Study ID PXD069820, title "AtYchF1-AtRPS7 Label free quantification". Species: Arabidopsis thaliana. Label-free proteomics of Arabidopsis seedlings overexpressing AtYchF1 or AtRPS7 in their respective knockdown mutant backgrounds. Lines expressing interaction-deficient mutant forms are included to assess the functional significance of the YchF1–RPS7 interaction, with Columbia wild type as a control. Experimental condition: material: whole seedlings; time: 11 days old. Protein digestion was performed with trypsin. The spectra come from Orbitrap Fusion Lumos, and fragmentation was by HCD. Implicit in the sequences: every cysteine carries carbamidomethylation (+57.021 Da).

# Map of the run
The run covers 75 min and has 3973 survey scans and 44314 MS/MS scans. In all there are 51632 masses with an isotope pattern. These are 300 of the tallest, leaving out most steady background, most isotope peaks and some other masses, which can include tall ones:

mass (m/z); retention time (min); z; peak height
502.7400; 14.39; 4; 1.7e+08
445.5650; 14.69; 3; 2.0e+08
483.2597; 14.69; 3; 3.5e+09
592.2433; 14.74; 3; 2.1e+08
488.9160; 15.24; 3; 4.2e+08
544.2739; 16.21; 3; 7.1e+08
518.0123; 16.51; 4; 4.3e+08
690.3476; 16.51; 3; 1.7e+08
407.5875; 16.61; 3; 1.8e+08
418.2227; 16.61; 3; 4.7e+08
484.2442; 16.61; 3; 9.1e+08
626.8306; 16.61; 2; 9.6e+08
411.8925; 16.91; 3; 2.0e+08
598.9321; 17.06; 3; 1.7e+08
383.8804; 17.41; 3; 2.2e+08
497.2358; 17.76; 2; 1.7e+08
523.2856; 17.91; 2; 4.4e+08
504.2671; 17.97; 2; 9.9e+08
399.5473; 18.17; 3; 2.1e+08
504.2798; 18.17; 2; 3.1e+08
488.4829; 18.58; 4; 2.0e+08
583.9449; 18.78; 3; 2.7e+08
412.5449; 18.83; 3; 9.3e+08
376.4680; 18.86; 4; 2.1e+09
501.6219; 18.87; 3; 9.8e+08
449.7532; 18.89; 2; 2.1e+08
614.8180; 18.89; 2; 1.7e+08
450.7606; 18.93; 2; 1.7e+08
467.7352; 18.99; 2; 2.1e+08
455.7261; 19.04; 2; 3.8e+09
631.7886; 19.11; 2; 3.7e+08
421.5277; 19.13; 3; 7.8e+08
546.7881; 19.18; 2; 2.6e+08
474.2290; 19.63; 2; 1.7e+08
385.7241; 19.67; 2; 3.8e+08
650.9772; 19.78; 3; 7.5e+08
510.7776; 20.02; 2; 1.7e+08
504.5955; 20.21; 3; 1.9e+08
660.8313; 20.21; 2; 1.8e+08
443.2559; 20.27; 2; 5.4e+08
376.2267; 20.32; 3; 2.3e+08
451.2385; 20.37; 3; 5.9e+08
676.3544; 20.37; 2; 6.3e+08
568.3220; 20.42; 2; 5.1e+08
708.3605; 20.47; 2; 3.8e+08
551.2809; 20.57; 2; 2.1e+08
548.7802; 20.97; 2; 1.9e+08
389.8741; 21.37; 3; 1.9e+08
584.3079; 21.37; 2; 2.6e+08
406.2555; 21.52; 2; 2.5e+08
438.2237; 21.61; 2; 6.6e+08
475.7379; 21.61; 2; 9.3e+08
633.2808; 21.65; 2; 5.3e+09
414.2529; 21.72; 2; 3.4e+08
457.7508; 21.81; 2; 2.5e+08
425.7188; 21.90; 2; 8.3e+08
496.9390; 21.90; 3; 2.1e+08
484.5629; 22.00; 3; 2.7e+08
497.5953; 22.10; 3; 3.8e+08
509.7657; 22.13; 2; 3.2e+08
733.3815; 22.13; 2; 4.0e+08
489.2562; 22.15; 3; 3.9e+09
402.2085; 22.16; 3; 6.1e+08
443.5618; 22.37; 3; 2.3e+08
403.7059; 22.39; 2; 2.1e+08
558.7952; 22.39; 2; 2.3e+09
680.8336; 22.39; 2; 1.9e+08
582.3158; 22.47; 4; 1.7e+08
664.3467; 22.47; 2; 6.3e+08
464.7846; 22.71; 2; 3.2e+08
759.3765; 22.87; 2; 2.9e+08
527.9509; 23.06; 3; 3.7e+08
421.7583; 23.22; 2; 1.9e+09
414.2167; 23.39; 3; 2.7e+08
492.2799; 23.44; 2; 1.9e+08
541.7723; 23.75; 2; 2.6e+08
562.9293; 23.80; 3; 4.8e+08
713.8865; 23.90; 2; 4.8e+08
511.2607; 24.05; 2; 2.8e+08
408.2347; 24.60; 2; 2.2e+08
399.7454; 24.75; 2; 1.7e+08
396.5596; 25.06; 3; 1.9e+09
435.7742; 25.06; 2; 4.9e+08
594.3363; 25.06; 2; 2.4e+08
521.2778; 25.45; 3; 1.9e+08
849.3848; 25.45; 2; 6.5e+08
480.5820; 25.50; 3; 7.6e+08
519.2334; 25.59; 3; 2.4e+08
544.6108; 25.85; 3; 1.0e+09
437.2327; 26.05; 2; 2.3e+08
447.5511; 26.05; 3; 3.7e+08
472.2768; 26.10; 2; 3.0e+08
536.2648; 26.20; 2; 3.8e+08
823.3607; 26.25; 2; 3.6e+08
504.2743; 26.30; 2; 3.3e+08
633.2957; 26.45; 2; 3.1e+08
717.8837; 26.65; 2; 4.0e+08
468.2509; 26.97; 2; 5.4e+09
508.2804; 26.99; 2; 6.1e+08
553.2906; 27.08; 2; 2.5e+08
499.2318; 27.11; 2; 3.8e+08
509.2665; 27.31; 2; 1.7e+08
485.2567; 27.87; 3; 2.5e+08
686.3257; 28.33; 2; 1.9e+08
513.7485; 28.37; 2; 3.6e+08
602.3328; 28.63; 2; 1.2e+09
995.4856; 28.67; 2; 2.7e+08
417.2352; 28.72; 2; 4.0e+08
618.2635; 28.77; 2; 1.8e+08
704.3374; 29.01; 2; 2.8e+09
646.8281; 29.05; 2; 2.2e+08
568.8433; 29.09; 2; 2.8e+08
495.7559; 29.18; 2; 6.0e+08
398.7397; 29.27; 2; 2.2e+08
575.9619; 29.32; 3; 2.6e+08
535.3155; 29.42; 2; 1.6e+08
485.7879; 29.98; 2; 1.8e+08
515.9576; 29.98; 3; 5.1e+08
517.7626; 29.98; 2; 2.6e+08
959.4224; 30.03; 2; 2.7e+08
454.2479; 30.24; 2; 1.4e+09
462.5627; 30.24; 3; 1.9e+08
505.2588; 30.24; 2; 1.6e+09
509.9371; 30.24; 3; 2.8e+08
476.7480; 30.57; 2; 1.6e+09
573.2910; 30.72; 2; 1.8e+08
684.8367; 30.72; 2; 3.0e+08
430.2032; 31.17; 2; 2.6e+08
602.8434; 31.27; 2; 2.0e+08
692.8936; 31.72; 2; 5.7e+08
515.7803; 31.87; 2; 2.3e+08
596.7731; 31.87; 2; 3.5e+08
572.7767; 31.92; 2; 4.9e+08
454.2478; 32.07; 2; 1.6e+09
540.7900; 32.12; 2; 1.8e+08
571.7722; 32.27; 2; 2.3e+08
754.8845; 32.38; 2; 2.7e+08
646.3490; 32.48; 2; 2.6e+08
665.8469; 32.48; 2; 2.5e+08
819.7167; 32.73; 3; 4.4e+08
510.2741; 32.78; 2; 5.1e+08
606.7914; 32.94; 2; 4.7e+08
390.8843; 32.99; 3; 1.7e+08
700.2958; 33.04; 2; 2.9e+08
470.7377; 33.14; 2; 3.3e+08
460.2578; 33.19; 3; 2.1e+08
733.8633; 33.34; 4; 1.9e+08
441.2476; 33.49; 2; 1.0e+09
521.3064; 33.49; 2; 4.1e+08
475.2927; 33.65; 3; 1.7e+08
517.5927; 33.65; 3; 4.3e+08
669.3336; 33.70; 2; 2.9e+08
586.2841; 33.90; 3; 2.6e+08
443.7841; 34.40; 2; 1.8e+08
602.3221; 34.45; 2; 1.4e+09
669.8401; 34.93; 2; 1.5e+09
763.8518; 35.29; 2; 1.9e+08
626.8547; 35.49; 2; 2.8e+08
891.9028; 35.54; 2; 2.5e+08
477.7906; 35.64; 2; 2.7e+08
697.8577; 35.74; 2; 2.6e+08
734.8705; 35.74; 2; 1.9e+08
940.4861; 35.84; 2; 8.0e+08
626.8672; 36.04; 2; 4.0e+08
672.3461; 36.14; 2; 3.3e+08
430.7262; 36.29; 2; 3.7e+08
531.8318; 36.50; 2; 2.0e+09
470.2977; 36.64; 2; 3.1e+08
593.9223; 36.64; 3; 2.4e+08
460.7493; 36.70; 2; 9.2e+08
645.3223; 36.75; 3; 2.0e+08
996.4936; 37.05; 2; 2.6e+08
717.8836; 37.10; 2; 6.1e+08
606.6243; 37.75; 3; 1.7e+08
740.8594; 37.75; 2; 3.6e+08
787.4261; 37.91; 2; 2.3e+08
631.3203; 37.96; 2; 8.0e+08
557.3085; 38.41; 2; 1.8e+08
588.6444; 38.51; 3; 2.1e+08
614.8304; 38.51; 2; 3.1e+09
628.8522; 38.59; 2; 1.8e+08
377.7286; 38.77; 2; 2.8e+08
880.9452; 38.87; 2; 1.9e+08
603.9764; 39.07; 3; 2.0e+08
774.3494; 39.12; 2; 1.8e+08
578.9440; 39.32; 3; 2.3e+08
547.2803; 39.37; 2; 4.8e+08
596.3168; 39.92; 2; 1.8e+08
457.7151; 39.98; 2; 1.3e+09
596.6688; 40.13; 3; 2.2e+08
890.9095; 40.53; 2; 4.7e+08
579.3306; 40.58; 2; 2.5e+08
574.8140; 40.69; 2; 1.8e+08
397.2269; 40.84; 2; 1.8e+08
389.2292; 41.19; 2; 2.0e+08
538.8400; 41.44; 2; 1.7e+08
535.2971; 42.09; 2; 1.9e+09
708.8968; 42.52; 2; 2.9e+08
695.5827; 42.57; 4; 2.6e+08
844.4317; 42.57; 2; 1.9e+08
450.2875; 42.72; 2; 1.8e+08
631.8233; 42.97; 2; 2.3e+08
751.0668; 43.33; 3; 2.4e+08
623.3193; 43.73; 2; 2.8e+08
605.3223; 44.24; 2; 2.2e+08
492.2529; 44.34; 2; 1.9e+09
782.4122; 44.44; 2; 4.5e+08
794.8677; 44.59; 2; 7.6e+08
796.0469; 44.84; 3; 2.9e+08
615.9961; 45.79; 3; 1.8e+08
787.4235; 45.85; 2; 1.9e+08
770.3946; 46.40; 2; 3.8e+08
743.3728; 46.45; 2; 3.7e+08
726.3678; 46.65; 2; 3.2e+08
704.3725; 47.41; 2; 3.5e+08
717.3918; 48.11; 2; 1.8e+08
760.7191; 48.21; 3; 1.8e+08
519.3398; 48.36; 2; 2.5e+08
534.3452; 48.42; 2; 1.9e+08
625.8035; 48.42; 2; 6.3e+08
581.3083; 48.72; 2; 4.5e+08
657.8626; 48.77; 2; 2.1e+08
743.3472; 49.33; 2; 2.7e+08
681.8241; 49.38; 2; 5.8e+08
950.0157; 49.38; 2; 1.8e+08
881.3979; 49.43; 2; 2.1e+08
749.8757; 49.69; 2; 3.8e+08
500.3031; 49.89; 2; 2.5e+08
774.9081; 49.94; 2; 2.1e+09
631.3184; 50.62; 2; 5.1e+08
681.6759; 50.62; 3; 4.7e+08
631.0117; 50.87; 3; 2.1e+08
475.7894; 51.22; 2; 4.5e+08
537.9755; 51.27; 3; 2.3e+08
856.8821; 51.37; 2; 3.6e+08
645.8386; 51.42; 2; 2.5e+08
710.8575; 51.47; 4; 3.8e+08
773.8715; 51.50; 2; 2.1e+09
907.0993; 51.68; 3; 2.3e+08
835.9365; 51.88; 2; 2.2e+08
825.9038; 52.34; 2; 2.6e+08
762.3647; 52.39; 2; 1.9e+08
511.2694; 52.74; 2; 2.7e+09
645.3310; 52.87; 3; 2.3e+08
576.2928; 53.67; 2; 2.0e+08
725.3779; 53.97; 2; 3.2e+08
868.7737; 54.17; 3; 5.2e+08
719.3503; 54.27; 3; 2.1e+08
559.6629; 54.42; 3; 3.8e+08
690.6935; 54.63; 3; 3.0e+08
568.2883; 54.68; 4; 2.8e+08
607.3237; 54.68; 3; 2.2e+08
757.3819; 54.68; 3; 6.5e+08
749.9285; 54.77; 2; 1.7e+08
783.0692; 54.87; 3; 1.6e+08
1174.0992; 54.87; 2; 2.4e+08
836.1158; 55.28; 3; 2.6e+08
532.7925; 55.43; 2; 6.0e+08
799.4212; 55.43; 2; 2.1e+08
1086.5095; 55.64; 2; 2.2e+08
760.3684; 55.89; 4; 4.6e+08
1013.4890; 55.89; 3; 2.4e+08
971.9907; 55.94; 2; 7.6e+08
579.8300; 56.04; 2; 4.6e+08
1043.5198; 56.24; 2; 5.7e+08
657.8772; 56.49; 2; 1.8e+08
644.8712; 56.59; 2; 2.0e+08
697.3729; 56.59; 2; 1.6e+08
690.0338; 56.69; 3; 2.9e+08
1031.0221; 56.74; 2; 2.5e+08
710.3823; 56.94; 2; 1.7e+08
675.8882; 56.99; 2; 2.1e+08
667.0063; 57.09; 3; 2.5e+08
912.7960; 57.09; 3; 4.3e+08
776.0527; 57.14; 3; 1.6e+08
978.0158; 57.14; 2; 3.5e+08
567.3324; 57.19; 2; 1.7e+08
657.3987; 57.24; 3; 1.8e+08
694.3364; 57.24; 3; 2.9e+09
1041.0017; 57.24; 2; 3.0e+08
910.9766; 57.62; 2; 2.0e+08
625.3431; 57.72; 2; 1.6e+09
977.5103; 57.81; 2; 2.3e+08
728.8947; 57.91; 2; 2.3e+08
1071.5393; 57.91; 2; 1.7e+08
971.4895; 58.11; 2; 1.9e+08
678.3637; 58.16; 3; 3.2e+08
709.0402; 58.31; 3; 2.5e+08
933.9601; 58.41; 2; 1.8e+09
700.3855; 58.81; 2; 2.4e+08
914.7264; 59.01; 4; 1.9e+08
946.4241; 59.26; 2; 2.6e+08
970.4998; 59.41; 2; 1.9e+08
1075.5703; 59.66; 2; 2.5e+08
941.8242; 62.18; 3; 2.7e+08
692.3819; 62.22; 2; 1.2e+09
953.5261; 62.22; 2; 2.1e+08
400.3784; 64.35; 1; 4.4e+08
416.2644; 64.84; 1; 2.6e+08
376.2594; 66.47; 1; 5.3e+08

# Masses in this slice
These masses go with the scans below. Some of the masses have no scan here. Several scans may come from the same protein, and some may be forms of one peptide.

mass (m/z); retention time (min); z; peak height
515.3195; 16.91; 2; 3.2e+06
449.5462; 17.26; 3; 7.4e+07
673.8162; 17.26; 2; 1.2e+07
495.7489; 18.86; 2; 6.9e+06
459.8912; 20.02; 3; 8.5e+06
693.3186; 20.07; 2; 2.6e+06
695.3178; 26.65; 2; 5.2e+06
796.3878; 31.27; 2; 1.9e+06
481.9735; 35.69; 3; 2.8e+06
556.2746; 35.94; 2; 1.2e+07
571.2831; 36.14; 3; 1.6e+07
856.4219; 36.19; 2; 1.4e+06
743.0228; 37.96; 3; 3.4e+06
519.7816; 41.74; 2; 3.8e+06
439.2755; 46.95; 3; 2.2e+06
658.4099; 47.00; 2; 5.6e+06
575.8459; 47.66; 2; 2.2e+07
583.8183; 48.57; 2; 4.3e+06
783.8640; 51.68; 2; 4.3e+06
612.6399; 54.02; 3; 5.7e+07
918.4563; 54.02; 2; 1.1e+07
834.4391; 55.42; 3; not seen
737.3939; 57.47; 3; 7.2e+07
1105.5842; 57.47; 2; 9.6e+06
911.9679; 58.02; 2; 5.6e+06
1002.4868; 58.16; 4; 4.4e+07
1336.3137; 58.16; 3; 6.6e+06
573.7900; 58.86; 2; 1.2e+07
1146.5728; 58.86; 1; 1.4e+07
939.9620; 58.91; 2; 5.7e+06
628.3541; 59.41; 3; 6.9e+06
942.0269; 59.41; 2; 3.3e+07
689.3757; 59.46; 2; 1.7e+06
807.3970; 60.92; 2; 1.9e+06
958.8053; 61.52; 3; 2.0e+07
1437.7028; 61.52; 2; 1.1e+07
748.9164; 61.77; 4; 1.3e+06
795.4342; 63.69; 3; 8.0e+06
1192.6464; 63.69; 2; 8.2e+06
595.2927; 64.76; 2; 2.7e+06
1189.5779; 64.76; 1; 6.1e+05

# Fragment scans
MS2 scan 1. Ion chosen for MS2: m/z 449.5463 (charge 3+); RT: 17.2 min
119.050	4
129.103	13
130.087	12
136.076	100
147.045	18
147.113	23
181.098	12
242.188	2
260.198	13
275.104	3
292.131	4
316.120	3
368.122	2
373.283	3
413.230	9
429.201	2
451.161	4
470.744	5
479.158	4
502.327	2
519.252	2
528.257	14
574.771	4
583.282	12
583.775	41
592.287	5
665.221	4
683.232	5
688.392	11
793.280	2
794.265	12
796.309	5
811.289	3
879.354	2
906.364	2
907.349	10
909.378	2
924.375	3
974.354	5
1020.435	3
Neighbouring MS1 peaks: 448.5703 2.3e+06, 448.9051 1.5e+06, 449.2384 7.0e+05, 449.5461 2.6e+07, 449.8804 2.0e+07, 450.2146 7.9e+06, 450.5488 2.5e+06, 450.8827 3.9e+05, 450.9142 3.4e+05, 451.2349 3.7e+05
Putative peptide: YQDDHGEEILK 99%
Peak identities: y1-18 129.103; y1-17 130.087; Imm-Y 136.076; y1 147.113; y2-18 242.188; y2 260.198; b2-17 275.104; b2 292.131; int. DDH 368.122; y3 373.283; y7(2+) 413.230; int. GEEI 429.201; y8(2+) 470.744; y4 502.327; y9-18(2+) 519.252; y9(2+) 528.257; y10-18(2+) 583.282; y10-17(2+) 583.775; y10(2+) 592.287; y6 688.392; b8 974.354

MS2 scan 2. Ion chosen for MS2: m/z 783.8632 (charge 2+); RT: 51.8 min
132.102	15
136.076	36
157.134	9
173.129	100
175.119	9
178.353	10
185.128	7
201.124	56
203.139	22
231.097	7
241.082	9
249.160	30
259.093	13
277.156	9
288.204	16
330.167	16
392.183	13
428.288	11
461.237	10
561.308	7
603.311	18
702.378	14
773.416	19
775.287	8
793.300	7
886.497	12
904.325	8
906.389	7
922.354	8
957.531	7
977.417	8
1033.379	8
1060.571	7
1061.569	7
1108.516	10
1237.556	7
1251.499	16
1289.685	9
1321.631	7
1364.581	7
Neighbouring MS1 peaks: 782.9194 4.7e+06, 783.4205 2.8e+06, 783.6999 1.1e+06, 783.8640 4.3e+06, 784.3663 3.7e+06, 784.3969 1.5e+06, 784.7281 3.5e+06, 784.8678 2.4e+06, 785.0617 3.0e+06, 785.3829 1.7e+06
Putative peptide: SLEEGDDDDKFLAL 90%
Peak identities: y1 132.102; a2 173.129; y2-18 185.128; b2 201.124; y2 203.139; int. EE-28 231.097; int. EE-18 241.082; int. EE 259.093; b3 330.167; y10 1108.516; y11 1237.556; b11 1251.499; b12 1364.581

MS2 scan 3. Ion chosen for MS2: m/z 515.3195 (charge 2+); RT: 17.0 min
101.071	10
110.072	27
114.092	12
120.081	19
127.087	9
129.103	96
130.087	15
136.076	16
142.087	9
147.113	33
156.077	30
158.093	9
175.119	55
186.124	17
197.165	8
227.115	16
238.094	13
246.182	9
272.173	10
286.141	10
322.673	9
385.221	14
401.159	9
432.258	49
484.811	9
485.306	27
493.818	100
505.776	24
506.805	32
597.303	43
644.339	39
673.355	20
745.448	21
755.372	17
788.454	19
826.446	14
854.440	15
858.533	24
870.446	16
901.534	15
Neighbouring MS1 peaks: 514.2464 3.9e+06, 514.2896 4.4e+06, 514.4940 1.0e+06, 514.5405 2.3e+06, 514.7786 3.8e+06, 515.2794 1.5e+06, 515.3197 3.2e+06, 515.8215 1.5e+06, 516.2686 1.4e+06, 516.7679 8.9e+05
Putative peptide: KLEELK[Carbamyl]VK 25% / K[Carbamyl]LEELKVK 10%
Peak identities for the leading candidate: y1-18 129.103; y1-17 130.087; y1 147.113; y2 246.182; parent-17(2+) 506.805; y6 788.454; y7 901.534

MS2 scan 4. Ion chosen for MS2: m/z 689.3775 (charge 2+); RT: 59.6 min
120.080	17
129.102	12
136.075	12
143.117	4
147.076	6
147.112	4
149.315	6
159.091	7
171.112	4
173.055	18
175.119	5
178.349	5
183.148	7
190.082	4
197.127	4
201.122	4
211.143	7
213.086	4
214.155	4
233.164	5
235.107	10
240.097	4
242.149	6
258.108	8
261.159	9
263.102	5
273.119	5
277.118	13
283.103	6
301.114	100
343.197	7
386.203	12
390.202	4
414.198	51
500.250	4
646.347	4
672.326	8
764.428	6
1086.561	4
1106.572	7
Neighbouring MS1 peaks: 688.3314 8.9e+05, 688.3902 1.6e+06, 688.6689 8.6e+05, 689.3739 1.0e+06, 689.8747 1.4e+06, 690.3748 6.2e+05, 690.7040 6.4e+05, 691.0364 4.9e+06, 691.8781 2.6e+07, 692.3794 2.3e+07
Putative peptide: ASLNDLSELFLR 65%
Peak identities: Imm-F 120.080; y1 175.119; b4 386.203; y6 764.428; y9 1106.572

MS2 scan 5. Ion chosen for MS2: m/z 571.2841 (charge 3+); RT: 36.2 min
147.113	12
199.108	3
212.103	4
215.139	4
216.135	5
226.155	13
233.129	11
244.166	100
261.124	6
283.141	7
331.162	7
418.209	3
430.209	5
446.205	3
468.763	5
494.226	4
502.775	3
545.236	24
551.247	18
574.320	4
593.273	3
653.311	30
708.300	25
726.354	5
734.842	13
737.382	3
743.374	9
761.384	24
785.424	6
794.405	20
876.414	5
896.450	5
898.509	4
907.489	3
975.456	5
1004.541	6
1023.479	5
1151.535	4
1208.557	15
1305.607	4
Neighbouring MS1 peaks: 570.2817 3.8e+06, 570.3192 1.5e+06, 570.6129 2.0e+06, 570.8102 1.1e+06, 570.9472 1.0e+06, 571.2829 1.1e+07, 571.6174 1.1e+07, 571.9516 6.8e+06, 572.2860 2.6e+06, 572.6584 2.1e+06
Putative peptide: YPGGAFDPLGYSKDPK 98%
Peak identities: y1 147.113; int. PGG 212.103; int. SK 216.135; y2-18 226.155; a2 233.129; y2 244.166; b2 261.124; int. PGGA 283.141; int. SKD 331.162; a5 418.209; int. PGGAF 430.209; b5 446.205; int. YSKD 494.226; y9(2+) 502.775; int. PGGAFD 545.236; y5 574.320; b6 593.273; b7 708.300; b14(2+) 734.842; y6 737.382; y7 794.405; y8 907.489; b10 975.456; y9 1004.541

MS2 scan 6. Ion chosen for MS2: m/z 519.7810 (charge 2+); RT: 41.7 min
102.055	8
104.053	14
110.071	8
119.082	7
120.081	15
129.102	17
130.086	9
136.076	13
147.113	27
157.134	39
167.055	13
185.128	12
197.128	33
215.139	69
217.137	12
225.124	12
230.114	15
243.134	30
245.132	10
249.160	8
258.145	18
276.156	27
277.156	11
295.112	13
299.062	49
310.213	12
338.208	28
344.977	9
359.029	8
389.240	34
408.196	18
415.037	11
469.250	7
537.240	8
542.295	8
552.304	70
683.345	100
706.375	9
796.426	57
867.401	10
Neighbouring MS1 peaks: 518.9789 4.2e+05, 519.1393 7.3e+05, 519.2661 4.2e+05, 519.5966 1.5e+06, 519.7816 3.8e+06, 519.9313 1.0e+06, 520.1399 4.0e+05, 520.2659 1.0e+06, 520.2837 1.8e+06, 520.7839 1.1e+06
Putative peptide: ELIMYLEK 99%
Peak identities: a1 102.055; Imm-M 104.053; y1-18 129.102; y1-17 130.086; Imm-Y 136.076; y1 147.113; a2 215.139; int. IM-28 217.137; b2-18 225.124; b2 243.134; int. IM 245.132; int. YL-28 249.160; y2-18 258.145; y2 276.156; int. YL 277.156; int. MY 295.112; b3-18 338.208; y3 389.240; int. IMY 408.196; b4-18 469.250; int. MYLE 537.240; y4 552.304; y5 683.345; y6 796.426

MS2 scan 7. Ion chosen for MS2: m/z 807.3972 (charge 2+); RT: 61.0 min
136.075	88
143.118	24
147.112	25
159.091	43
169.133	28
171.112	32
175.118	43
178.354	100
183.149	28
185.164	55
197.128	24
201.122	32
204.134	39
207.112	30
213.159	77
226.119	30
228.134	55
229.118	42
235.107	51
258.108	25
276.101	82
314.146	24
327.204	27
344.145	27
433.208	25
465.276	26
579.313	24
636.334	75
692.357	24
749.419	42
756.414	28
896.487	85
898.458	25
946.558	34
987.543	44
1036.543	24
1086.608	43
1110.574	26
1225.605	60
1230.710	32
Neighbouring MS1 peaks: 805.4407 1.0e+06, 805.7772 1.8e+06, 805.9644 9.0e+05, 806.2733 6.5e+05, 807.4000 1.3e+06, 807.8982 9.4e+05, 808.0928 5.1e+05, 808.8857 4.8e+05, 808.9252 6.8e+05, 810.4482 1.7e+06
Putative peptide: SGMIDDVFIGDFLGK 99%
Peak identities: y1 147.112; y2 204.134; b3 276.101; int. IDD 344.145; int. FIGD 433.208; y5 579.313; y6 636.334; y7 749.419; y8 896.487; y10 1110.574; y11 1225.605

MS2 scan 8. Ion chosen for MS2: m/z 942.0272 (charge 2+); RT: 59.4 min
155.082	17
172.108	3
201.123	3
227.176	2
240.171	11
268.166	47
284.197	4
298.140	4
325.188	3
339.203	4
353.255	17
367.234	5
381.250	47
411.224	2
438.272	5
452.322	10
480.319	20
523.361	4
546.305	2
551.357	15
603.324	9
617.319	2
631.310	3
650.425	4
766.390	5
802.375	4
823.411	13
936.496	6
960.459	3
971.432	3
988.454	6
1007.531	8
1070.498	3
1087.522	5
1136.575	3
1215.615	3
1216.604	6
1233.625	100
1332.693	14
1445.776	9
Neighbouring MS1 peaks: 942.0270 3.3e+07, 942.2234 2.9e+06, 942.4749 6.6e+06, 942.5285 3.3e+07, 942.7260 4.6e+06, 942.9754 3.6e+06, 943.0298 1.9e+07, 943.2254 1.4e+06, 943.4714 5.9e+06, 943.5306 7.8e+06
Putative peptide: AVPGILVPEALGYGNWVK 99%
Peak identities: int. PG 155.082; int. IL 227.176; a3 240.171; b3 268.166; int. GIL 284.197; int. PEA 298.140; b4 325.188; int. VPGI 367.234; int. PGIL 381.250; int. PEAL 411.224; b5 438.272; int. PGILV 480.319; a6 523.361; y4 546.305; b6 551.357; y5 603.324; y11(2+) 617.319; int. PEALGY 631.310; b7 650.425; y6 766.390; y7 823.411; y8 936.496; y9 1007.531; y10 1136.575; y11-18 1215.615; y11-17 1216.604; y11 1233.625; y12 1332.693; y13 1445.776

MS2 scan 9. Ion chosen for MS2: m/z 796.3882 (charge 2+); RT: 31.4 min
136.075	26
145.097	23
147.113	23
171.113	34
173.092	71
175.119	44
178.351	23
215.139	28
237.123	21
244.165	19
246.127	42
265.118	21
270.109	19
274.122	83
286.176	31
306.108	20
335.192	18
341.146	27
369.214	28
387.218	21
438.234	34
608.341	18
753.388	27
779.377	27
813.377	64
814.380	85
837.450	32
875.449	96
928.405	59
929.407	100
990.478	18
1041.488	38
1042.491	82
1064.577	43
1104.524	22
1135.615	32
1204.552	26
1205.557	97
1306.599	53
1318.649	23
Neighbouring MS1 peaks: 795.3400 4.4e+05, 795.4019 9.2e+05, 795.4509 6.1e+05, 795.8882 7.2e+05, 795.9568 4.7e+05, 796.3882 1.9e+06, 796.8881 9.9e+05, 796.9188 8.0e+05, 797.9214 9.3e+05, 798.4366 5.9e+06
Putative peptide: LCLTNDPENSLSTK 98%
Peak identities: y1 147.113; a2 246.127; b2 274.122; y3 335.192; int. PEN 341.146; y8(2+) 438.234; b7 814.380; y8 875.449; y9 990.478; y10 1104.524; y11 1205.557; y12 1318.649
Probable second peptide in the scan: TALTYIDGSGNWHR [z=2] - b2 173.092; y1 175.119; b3 286.176; y7 813.377; y8 928.405; y9 1041.488; y10 1204.552

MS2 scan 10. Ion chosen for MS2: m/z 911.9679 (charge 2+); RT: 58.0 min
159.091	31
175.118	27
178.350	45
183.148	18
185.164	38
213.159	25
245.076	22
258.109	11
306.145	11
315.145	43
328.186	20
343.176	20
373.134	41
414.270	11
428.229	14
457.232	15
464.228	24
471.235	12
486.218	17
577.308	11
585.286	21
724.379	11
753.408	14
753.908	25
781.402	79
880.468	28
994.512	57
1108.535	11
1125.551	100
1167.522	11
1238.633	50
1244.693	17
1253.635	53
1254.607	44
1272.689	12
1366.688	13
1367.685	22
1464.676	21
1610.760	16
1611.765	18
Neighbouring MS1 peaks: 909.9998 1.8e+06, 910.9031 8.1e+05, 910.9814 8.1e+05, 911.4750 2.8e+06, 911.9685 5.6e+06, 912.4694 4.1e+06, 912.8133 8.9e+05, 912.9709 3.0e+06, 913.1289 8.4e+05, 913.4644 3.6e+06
Putative peptide: LVDEQIMNVGFISMAR 99%
Peak identities: y1 175.118; a2 185.164; b2 213.159; int. DE 245.076; int. EQ 258.109; b3 328.186; int. DEQ 373.134; b4 457.232; y4 464.228; int. DEQI 486.218; y5 577.308; b5 585.286; y6 724.379; y7 781.402; y8 880.468; y9 994.512; y10-17 1108.535; y10 1125.551; y11 1238.633; y12 1366.688; y12+i 1367.685; y14 1610.760; y14+i 1611.765

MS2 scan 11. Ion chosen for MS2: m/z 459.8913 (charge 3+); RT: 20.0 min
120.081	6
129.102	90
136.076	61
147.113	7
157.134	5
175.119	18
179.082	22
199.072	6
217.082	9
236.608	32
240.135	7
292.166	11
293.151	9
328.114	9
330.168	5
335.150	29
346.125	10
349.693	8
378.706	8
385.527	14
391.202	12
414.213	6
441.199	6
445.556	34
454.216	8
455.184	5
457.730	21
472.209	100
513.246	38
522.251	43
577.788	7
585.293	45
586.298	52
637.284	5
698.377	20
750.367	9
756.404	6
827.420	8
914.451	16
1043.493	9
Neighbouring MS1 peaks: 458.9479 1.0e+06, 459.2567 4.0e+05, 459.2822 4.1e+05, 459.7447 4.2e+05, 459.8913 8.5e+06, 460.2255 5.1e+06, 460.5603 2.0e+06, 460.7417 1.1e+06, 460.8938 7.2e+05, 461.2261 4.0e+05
Putative peptide: [Carbamyl]-YKESELIHCR 85%
Peak identities: Imm-Y 136.076; y1 175.119; a1 179.082; int. ES-18 199.072; int. ES 217.082; y3(2+) 236.608; y4(2+) 293.151; int. ESE-18 328.114; int. SEL 330.168; y2 335.150; int. ESE 346.125; y5(2+) 349.693; y9(3+) 391.202; y6(2+) 414.213; parent-17(3+) 454.216; y3-17 455.184; y7(2+) 457.730; y3 472.209; y9-17(2+) 577.788; y4 585.293; y9(2+) 586.298; y5 698.377; y6 827.420; y7 914.451; y8 1043.493

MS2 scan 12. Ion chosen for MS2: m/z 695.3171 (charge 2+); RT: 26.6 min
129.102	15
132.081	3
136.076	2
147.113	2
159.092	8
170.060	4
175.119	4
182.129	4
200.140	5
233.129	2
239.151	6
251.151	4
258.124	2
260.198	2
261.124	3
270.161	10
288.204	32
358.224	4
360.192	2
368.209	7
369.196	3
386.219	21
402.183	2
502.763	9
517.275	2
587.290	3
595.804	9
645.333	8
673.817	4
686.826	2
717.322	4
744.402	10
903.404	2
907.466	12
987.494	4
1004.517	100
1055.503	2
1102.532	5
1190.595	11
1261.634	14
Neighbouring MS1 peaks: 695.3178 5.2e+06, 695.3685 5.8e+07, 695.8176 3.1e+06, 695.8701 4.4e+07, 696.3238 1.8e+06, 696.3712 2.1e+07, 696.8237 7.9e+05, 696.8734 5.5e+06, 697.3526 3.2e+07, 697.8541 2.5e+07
Putative peptide: [Carbamyl]-YQDDHGEEILK 40%
Peak identities: y1-18 129.102; Imm-Y 136.076; y1 147.113; y2 260.198; y9 1055.503

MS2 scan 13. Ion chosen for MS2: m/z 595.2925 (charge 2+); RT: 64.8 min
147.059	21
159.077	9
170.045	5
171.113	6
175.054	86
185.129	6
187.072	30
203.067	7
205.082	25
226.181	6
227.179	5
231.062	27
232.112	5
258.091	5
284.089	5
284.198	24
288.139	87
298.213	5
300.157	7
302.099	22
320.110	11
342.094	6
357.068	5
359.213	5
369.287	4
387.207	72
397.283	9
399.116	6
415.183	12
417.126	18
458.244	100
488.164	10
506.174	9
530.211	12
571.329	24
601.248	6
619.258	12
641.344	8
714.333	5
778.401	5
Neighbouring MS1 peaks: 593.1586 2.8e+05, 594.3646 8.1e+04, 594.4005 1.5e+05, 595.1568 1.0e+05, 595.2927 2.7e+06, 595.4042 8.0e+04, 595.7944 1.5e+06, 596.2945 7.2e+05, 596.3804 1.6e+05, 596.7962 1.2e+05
Putative peptide: [Carbamyl]-MLVALLGEDDA 90%
Peak identities: a1 147.059; int. VA 171.113; b1 175.054; int. AL 185.129; y2-18 187.072; int. DD-28 203.067; y2 205.082; int. DD 231.062; int. LVA 284.198; b2 288.139; int. ALL 298.213; int. LGE 300.157; y3-18 302.099; y3 320.110; a3 359.213; b3 387.207; int. LVAL 397.283; int. LGED 415.183; int. GEDD 417.126; b4 458.244; y5-18 488.164; y5 506.174; b5 571.329; y6-18 601.248; y6 619.258; y7-18 714.333

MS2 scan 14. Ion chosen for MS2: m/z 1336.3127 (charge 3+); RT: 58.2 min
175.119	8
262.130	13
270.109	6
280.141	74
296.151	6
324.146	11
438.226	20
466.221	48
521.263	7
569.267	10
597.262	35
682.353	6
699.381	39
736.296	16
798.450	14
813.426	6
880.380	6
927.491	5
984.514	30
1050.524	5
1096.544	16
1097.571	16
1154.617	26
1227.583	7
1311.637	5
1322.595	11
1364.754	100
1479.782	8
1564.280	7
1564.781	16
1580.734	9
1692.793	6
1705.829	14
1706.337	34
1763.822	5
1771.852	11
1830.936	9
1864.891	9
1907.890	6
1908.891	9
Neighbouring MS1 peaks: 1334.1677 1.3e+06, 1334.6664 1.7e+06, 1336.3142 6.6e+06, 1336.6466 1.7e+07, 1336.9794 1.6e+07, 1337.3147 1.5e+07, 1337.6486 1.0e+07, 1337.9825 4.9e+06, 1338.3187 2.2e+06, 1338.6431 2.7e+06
Putative peptide: AAHWMPGEPRPAYLDGSAPGDFGFDPLGLGEVPANLER 90%
Peak identities: y1 175.119; b3-18 262.130; int. PGD 270.109; b3 280.141; int. HW-28 296.151; int. HW 324.146; a4 438.226; b4 466.221; a5 569.267; b5 597.262; y6-17 682.353; y6 699.381; y7 798.450; b8 880.380; y8 927.491; y9 984.514; y20(2+) 1050.524; y11 1154.617; y13 1364.754; y14 1479.782; y30(2+) 1564.280; y30(2+)+i 1564.781; b15 1692.793; y33(2+) 1705.829; y33(2+)+i 1706.337; y17 1830.936; b18 1907.890; b18+i 1908.891

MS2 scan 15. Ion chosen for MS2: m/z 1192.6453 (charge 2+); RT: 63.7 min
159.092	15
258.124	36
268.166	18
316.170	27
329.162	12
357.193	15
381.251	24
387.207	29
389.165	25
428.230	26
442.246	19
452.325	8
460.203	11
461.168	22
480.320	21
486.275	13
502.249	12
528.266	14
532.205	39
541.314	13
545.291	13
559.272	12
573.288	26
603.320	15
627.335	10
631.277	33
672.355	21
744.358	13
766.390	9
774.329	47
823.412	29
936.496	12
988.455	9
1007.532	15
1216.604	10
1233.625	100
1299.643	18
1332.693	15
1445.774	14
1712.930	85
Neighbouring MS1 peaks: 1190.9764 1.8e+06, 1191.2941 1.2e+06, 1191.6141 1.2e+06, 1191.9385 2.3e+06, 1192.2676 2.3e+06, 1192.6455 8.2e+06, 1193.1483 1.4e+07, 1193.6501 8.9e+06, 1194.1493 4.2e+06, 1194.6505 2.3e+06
Relative to scan 8, this peptide measures about 501.24 Da heavier. Recurring here: that scan's y5, y6, y7, y8, y9, y11, y12 and y13.
Putative peptide: WAMLAVPGILVPEALGYGNWVK 99%
Peak identities: Imm-W 159.092; b2 258.124; int. AVP 268.166; int. AML 316.170; int. LAVP 381.251; int. AMLA 387.207; b3 389.165; int. PGILV 480.320; b4 502.249; a5 545.291; b5 573.288; y5 603.320; b6 672.355; y6 766.390; y7 823.412; y8 936.496; y9 1007.532; y11-17 1216.604; y11 1233.625; y12 1332.693; y13 1445.774; y16 1712.930

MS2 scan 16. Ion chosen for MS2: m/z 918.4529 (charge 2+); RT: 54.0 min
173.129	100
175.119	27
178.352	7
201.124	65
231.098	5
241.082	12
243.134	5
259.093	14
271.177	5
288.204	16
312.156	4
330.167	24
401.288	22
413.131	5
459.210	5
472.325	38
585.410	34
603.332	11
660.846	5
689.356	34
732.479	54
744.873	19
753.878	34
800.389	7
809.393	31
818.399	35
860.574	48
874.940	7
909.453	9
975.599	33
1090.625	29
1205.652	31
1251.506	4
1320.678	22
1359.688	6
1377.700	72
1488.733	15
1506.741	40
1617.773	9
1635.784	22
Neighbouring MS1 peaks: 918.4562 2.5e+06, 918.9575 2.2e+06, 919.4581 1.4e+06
Compared with scan 2, the neutral mass is about 269.18 Da heavier. The peaks in common include scan 2's b2, b3 and b11. Moved by the same mass: that scan's y1 to 401.288 (y3 here), y2 to 472.325 (y4 here), y10 to 1377.700 (y12 here), y11 to 1506.741 (y13 here).
Putative peptide: SLEEGDDDDKFLALLR 99%
Peak identities: a2 173.129; y1 175.119; b2 201.124; int. EE-28 231.098; int. EE-18 241.082; int. LE 243.134; int. EE 259.093; y2-17 271.177; y2 288.204; b3-18 312.156; b3 330.167; y3 401.288; b4 459.210; y4 472.325; y5 585.410; y10(2+) 603.332; y11(2+) 660.846; y12(2+) 689.356; y6 732.479; y13-18(2+) 744.873; y13(2+) 753.878; y14-18(2+) 809.393; y14(2+) 818.399; y7 860.574; y15(2+) 874.940; parent-18(2+) 909.453; y8 975.599; y9 1090.625; y10 1205.652; b11 1251.506; y11 1320.678; y12-18 1359.688; y12 1377.700; y13-18 1488.733; y13 1506.741; y14-18 1617.773; y14 1635.784

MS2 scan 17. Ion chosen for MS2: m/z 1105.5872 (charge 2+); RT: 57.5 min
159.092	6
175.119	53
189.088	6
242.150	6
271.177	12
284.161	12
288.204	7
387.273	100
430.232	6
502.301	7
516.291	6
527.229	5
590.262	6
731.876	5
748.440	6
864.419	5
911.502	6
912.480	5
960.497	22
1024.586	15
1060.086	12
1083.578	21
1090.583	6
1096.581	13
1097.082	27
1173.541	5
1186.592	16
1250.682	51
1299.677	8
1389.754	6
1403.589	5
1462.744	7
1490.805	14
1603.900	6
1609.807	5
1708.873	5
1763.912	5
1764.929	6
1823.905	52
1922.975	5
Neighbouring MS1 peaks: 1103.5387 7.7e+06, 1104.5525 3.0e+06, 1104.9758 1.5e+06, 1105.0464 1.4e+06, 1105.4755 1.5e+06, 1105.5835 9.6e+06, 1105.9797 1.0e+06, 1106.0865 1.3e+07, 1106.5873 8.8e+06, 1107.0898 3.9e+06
Putative peptide: STIQCLTRPELYFVDVLR 99%
Peak identities: y1 175.119; b2 189.088; int. IQ 242.150; y2-17 271.177; b3-18 284.161; y2 288.204; y3 387.273; b4 430.232; y4 502.301; b5 590.262; b12(2+) 731.876; y6 748.440; y7 911.502; b8 960.497; y8 1024.586; parent-18(2+) 1096.581; parent-17(2+) 1097.082; b10 1186.592; y10 1250.682; b11 1299.677; y11-17 1389.754; b12 1462.744; y12-17 1490.805; y13-17 1603.900; b13 1609.807; b14 1708.873; y14-17 1763.912; y14-17+i 1764.929; b15 1823.905; b16 1922.975

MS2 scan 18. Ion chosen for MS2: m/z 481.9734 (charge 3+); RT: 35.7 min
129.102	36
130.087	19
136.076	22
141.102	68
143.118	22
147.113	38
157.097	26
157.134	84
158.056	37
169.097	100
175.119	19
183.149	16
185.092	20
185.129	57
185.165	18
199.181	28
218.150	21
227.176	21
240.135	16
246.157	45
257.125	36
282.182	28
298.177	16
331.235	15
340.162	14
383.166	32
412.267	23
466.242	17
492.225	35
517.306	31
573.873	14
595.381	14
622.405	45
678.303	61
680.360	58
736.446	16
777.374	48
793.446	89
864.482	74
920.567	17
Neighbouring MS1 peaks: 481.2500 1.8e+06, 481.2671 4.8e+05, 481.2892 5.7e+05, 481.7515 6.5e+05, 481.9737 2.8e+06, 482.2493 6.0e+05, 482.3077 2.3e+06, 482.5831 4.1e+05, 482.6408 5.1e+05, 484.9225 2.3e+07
Putative peptide: SPLLLALNPIHKK 99%
Peak identities: y1-18 129.102; y1-17 130.087; y1 147.113; a2 157.097; b2 185.092; b3 298.177; y3 412.267; y10(2+) 573.873; b6 595.381; y5 622.405; y6 736.446; y8 920.567

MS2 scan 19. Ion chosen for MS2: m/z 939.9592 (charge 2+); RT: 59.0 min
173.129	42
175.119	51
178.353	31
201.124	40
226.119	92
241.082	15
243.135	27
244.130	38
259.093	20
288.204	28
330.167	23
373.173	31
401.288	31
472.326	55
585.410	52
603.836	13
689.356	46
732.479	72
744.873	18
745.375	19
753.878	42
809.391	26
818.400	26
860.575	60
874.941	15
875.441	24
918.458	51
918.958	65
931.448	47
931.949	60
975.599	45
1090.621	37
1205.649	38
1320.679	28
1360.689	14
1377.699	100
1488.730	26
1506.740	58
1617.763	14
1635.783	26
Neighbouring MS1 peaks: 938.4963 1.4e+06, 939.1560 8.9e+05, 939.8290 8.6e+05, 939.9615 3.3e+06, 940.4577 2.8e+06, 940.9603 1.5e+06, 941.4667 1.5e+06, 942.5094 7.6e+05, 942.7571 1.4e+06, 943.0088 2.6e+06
Compared with scan 16, the neutral mass is about 43.01 Da heavier. The peaks in common include that scan's y11, y12, y12(2+), y13, y13(2+), y14, y14(2+) and y15(2+). Shifted by that mass: scan 16's b2 to 244.130, b3 to 373.173.
Putative peptide: [Carbamyl]-SLEEGDDDDKFLALLR 90%
Peak identities: y1 175.119; b2-18 226.119; int. EE-18 241.082; int. LE 243.135; b2 244.130; int. EE 259.093; y2 288.204; b3 373.173; y3 401.288; y4 472.326; y5 585.410; y12(2+) 689.356; y6 732.479; y13-18(2+) 744.873; y13-18(2+)+i 745.375; y13(2+) 753.878; y14-18(2+) 809.391; y14(2+) 818.400; y7 860.575; y15(2+) 874.941; y15(2+)+i 875.441; parent-17(2+) 931.448; parent-17(2+)+i 931.949; y8 975.599; y9 1090.621; y10 1205.649; y11 1320.679; y12-17 1360.689; y12 1377.699; y13-18 1488.730; y13 1506.740; y14-18 1617.763; y14 1635.783

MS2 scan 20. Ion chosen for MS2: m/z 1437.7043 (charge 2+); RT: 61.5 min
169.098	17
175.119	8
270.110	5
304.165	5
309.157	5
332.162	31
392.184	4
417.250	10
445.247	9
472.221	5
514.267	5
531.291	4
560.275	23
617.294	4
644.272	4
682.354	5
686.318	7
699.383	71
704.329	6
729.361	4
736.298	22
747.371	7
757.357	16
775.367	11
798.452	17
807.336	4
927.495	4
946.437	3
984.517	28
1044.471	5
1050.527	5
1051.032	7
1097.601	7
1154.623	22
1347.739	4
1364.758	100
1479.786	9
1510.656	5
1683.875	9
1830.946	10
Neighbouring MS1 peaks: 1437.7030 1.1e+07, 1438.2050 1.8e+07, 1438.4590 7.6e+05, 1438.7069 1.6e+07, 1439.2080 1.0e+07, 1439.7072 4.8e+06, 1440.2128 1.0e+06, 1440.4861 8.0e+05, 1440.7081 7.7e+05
Compared with scan 14, the neutral mass is about 1132.52 Da lighter. Recurring here: scan 14's y7, y8, y9, y11, y13, y14, y17 and y20(2+). Moved by the same mass: scan 14's b15 to 560.275 (b5 here), b18 to 775.367 (b8 here).
Putative peptide: PAYLDGSAPGDFGFDPLGLGEVPANLER 99%
Peak identities: b2 169.098; y1 175.119; int. PGD 270.110; y2 304.165; b3 332.162; int. YLD 392.184; y3 417.250; b4 445.247; y4-17 514.267; y4 531.291; b5 560.275; b6 617.294; y6-17 682.354; b7-18 686.318; y6 699.383; b7 704.329; a8 747.371; b8-18 757.357; b8 775.367; y7 798.452; y8 927.495; y9 984.517; b11 1044.471; y20(2+) 1050.527; y20(2+)+i 1051.032; y10 1097.601; y11 1154.623; y13-17 1347.739; y13 1364.758; y14 1479.786; b15 1510.656; y16 1683.875; y17 1830.946

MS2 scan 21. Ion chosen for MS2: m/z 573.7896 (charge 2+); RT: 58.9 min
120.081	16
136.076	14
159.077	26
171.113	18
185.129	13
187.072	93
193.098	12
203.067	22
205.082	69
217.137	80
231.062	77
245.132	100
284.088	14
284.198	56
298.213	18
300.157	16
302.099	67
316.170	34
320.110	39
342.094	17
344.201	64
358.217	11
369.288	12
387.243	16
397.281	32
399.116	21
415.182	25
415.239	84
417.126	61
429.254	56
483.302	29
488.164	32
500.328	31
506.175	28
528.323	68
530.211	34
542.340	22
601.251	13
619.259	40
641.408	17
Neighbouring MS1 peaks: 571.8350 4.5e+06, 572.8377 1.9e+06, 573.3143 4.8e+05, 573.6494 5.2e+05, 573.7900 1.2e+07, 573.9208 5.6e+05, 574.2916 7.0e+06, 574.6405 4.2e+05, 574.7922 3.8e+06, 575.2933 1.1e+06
Against scan 13, the neutral mass is about 43.01 Da lighter. Recurring here: that scan's y2, y3, y5 and y6. Shifted by that mass: scan 13's b2 to 245.132, b3 to 344.201, b4 to 415.239, b5 to 528.323.
Putative peptide: MLVALLGEDDA 99%
Peak identities: int. VA 171.113; int. AL 185.129; y2-18 187.072; int. DD-28 203.067; y2 205.082; a2 217.137; int. DD 231.062; b2 245.132; int. LVA 284.198; int. ALL 298.213; int. LGE 300.157; y3-18 302.099; y3 320.110; b3 344.201; a4 387.243; int. LVAL 397.281; int. LGED 415.182; b4 415.239; int. GEDD 417.126; y5-18 488.164; a5 500.328; y5 506.175; b5 528.323; y6-18 601.251; y6 619.259; b6 641.408

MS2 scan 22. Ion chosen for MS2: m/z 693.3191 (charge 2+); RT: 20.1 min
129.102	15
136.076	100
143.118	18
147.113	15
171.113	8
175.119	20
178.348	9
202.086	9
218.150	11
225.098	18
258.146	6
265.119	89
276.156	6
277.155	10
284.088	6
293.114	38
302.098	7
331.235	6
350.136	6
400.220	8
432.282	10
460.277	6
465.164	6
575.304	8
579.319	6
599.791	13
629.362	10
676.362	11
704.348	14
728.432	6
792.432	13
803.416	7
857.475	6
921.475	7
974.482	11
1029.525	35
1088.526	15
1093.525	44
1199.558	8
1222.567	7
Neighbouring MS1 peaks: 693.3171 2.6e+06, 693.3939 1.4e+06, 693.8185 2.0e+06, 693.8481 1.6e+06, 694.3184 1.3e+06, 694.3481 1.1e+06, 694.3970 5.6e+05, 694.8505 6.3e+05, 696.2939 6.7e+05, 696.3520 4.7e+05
Putative peptide: YEGDEVNM[Oxidation]TLAK 99%
Peak identities: y1-18 129.102; Imm-Y 136.076; y1 147.113; y2 218.150; a2 265.119; int. EGD-18 284.088; b2 293.114; int. EGD 302.098; y3 331.235; b3 350.136; y4 432.282; b4 465.164; y5 579.319; y6-64 629.362; y7-64 728.432; y7 792.432; y8-64 857.475; y8 921.475; y10-64 1029.525; y10 1093.525; y11 1222.567
Probable second peptide in the scan: AVQNGNVEDAIEK [z=2] - b2 171.113; y2 276.156; y4 460.277; y5 575.304; y6 704.348; y7 803.416; y9 974.482; y10 1088.526

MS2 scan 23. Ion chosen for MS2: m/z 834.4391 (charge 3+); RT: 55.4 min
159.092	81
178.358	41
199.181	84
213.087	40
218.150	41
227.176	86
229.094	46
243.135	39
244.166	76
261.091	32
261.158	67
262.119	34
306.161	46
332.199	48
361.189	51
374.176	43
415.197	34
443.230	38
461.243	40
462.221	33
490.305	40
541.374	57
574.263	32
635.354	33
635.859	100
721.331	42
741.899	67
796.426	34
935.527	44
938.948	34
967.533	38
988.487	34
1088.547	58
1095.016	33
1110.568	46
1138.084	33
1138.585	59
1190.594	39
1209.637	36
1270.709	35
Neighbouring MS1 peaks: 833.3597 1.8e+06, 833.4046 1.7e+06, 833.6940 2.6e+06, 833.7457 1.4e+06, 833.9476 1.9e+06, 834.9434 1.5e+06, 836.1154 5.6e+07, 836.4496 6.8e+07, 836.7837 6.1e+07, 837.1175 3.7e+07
Putative peptide: LLVSLVTSYRYEGDEVNMTLAK 60%
Peak identities: a2 199.181; y2 218.150; b2 227.176; y16(2+) 938.948; y17(2+) 988.487; y19(2+) 1088.547; y20(2+) 1138.084; y20(2+)+i 1138.585

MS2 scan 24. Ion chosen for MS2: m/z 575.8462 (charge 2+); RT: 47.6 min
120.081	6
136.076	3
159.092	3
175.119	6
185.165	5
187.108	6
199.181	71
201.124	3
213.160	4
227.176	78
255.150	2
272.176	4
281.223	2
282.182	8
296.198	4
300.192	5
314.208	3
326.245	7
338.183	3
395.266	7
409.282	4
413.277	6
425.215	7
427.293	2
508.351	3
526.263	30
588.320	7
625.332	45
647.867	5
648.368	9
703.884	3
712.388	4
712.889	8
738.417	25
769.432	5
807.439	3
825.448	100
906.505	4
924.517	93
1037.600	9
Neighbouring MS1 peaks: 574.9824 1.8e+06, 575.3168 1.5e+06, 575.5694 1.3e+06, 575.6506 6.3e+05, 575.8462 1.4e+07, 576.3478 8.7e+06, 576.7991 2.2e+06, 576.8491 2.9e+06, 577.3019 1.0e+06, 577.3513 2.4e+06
Putative peptide: LLVSLVTSYR 99%
Peak identities: Imm-Y 136.076; y1 175.119; int. LV-28 185.165; int. VS 187.108; a2 199.181; int. SL 201.124; int. LV 213.160; b2 227.176; int. LVS-18 282.182; int. LVT-18 296.198; int. LVS 300.192; int. LVT 314.208; b3 326.245; y2 338.183; b4-18 395.266; b4 413.277; y3 425.215; b5-18 508.351; y4 526.263; y5 625.332; y6 738.417; y7-18 807.439; y7 825.448; y8-18 906.505; y8 924.517; y9 1037.600

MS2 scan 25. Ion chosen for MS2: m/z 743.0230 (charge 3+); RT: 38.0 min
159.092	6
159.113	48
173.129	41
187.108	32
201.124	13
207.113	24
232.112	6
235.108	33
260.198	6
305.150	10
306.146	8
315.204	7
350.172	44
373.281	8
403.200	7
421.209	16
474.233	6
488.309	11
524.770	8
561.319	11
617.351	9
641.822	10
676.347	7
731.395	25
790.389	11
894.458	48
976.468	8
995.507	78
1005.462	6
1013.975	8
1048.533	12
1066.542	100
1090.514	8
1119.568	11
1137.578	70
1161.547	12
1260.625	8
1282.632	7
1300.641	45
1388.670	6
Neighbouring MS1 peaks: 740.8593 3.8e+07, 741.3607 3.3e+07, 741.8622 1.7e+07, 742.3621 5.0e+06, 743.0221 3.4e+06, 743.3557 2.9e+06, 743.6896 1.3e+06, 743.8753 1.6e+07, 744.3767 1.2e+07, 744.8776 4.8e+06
Putative peptide: TVCVNQHQVANWNDICLR 99%
Peak identities: Imm-W 159.092; a2 173.129; b2 201.124; y4 561.319; y5 676.347; y6 790.389; y7 976.468; y16-17(2+) 1005.462; y16(2+) 1013.975; y8 1090.514; y9 1161.547; y10 1260.625; y11 1388.670
Probable second peptide in the scan: SVYAATYNEDLLK [z=2] - b2 187.108; y2 260.198; b3 350.172; y3 373.281; b4 421.209; y4 488.309; y5 617.351; y6 731.395; y7 894.458; y8 995.507; y9 1066.542; y10 1137.578; y11 1300.641

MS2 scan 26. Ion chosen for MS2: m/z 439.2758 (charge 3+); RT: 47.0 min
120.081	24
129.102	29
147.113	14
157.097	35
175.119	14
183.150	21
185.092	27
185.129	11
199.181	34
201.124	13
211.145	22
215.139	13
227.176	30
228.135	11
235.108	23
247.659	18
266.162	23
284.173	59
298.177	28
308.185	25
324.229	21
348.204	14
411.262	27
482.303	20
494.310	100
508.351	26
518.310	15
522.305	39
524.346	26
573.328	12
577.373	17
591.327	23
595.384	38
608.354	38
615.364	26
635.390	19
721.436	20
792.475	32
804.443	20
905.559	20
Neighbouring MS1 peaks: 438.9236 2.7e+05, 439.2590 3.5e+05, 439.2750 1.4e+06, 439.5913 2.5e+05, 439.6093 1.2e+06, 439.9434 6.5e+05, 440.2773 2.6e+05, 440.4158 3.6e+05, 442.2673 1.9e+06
Compared with scan 18, this peptide measures about 128.09 Da lighter. The peaks in common include that scan's b2, b3, b6 and y1. Shifted by that mass: that scan's y3 to 284.173 (y2 here), y5 to 494.310 (y4 here), y6 to 608.354 (y5 here), y8 to 792.475 (y7 here).
Putative peptide: SPLLLALNPIHK 99%
Peak identities: y1-18 129.102; y1 147.113; a2 157.097; int. PL-28 183.150; b2 185.092; int. LA 185.129; int. LL-28 199.181; int. PL 211.145; int. LL 227.176; int. LN 228.135; y4(2+) 247.659; y2-18 266.162; y2 284.173; b3 298.177; int. PLL 324.229; int. PIH 348.204; b4 411.262; y4 494.310; int. PLLLA 508.351; b5 524.346; b6-18 577.373; y5-17 591.327; b6 595.384; y5 608.354; y6 721.436; y7 792.475; y8 905.559

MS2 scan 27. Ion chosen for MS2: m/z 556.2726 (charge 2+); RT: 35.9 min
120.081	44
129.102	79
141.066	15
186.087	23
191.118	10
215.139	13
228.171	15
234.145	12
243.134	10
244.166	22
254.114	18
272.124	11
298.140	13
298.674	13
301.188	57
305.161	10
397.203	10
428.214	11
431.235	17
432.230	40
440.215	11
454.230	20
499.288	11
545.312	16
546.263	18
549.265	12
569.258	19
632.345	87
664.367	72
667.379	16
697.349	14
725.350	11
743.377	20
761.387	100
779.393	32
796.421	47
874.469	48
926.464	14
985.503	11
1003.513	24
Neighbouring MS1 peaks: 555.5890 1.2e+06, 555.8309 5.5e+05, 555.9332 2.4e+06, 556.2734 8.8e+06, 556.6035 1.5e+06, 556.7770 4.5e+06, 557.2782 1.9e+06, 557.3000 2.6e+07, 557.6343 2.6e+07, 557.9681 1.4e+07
Putative peptide: GGAFDPLGYSK 99%
Peak identities: Imm-F 120.081; y1-18 129.102; b3 186.087; y2 234.145; y4 454.230; y6 664.367; y7-18 761.387; y7 779.393; y8 926.464

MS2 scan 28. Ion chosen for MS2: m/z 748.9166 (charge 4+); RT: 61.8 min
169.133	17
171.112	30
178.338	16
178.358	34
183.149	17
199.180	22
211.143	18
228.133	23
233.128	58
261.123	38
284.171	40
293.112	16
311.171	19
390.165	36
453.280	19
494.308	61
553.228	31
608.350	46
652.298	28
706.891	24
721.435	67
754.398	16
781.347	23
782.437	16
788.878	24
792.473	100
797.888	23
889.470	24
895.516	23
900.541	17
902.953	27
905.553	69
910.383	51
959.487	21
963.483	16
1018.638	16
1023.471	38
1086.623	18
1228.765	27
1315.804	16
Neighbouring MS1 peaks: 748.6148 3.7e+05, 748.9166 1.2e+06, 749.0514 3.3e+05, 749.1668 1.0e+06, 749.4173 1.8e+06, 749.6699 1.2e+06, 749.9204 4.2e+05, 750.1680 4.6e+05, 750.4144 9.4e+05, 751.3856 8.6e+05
Compared with scan 26, the neutral mass is about 1676.83 Da heavier. Recurring here: that scan's y2, y4, y5, y6, y7 and y8.
Putative peptide: GIPYEYVEEILENKSPLLLALNPIHK 90%
Peak identities: b2 171.112; int. IP-28 183.149; int. IP 211.143; int. LN 228.133; int. PY-28 233.128; int. PY 261.123; y2 284.171; int. YE 293.112; int. PYE 390.165; y8(2+) 453.280; y4 494.308; int. PYEY 553.228; y5 608.350; int. PYEYV 652.298; y6 721.435; y7 792.473; y16(2+) 900.541; y8 905.553; y9 1018.638; y11 1228.765; y12 1315.804

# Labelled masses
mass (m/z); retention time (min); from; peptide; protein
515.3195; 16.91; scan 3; KLEELK[Carbamyl]VK (only a guess); LHCA1, if the peptide is right
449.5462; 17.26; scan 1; YQDDHGEEILK; ANN1
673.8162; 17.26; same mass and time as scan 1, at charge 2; YQDDHGEEILK; ANN1
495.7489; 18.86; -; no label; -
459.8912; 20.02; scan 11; [Carbamyl]-YKESELIHCR; LHCA1
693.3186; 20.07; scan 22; YEGDEVNM[Oxidation]TLAK; ANN1
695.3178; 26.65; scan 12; [Carbamyl]-YQDDHGEEILK (only a guess); ANN1, if the peptide is right
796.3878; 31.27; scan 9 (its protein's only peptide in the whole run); LCLTNDPENSLSTK; F17J6.9 (rests on one peptide)
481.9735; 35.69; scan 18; SPLLLALNPIHKK; GSTU5
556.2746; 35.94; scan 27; GGAFDPLGYSK; LHCA1
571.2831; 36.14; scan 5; YPGGAFDPLGYSKDPK; LHCA1
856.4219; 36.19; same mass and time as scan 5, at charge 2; YPGGAFDPLGYSKDPK; LHCA1
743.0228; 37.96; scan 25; TVCVNQHQVANWNDICLR; At5g64816
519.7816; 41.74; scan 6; ELIMYLEK; GSTU5
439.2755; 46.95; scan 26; SPLLLALNPIHK; GSTU5
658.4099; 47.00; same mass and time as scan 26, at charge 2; SPLLLALNPIHK; GSTU5
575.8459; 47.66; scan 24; LLVSLVTSYR; ANN1
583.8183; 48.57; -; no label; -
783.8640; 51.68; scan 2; SLEEGDDDDKFLAL; ANN1
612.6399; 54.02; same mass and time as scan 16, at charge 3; SLEEGDDDDKFLALLR; ANN1
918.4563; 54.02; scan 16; SLEEGDDDDKFLALLR; ANN1
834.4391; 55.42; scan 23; LLVSLVTSYRYEGDEVNMTLAK (uncertain); ANN1, if the peptide is right
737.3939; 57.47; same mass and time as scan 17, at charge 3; STIQCLTRPELYFVDVLR; ANN1
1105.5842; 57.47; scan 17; STIQCLTRPELYFVDVLR; ANN1
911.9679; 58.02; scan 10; LVDEQIMNVGFISMAR; GSTU5
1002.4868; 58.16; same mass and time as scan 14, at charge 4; AAHWMPGEPRPAYLDGSAPGDFGFDPLGLGEVPANLER; LHCA1
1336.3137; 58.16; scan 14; AAHWMPGEPRPAYLDGSAPGDFGFDPLGLGEVPANLER; LHCA1
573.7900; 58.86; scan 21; MLVALLGEDDA; ANN1
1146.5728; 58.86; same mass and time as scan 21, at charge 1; MLVALLGEDDA; ANN1
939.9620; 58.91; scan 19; [Carbamyl]-SLEEGDDDDKFLALLR; ANN1
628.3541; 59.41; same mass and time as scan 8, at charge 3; AVPGILVPEALGYGNWVK; LHCA1
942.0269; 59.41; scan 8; AVPGILVPEALGYGNWVK; LHCA1
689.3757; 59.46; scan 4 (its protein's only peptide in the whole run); ASLNDLSELFLR (uncertain); PER4, if the peptide is right (rests on one peptide)
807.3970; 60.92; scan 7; SGMIDDVFIGDFLGK; Ribulose bisphosphate carboxylase/oxygenase activase, chloroplastic (A0A5S9WTY3)
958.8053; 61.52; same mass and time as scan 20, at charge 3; PAYLDGSAPGDFGFDPLGLGEVPANLER; LHCA1
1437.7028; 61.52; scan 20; PAYLDGSAPGDFGFDPLGLGEVPANLER; LHCA1
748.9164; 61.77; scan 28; GIPYEYVEEILENKSPLLLALNPIHK; GSTU5
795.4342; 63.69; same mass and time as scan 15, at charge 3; WAMLAVPGILVPEALGYGNWVK; LHCA1
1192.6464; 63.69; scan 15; WAMLAVPGILVPEALGYGNWVK; LHCA1
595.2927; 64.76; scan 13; [Carbamyl]-MLVALLGEDDA; ANN1
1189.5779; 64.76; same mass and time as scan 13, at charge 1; [Carbamyl]-MLVALLGEDDA; ANN1

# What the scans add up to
- Scans 1, 2, 13, 16, 17, 19, 21, 22 and 24: 7 peptides of Annexin D1 (ANN1, Q9SYT0). These scans cover residues 148-169, 208-252 and 307-317 of its 317 residues. Scans 12 and 23 may belong here too.
- Scans 5, 8, 11, 14, 15, 20 and 27: 7 peptides of Chlorophyll a-b binding protein 6, chloroplastic (LHCA1, Q01667). These scans cover residues 45-114 and 167-182 of its 241 residues. Scan 3 may belong here too.
- Scans 6, 10, 18, 26 and 28: 5 peptides of Glutathione S-transferase U5 (GSTU5, P46421). These scans cover residues 29-55, 102-117 and 132-139 of its 224 residues.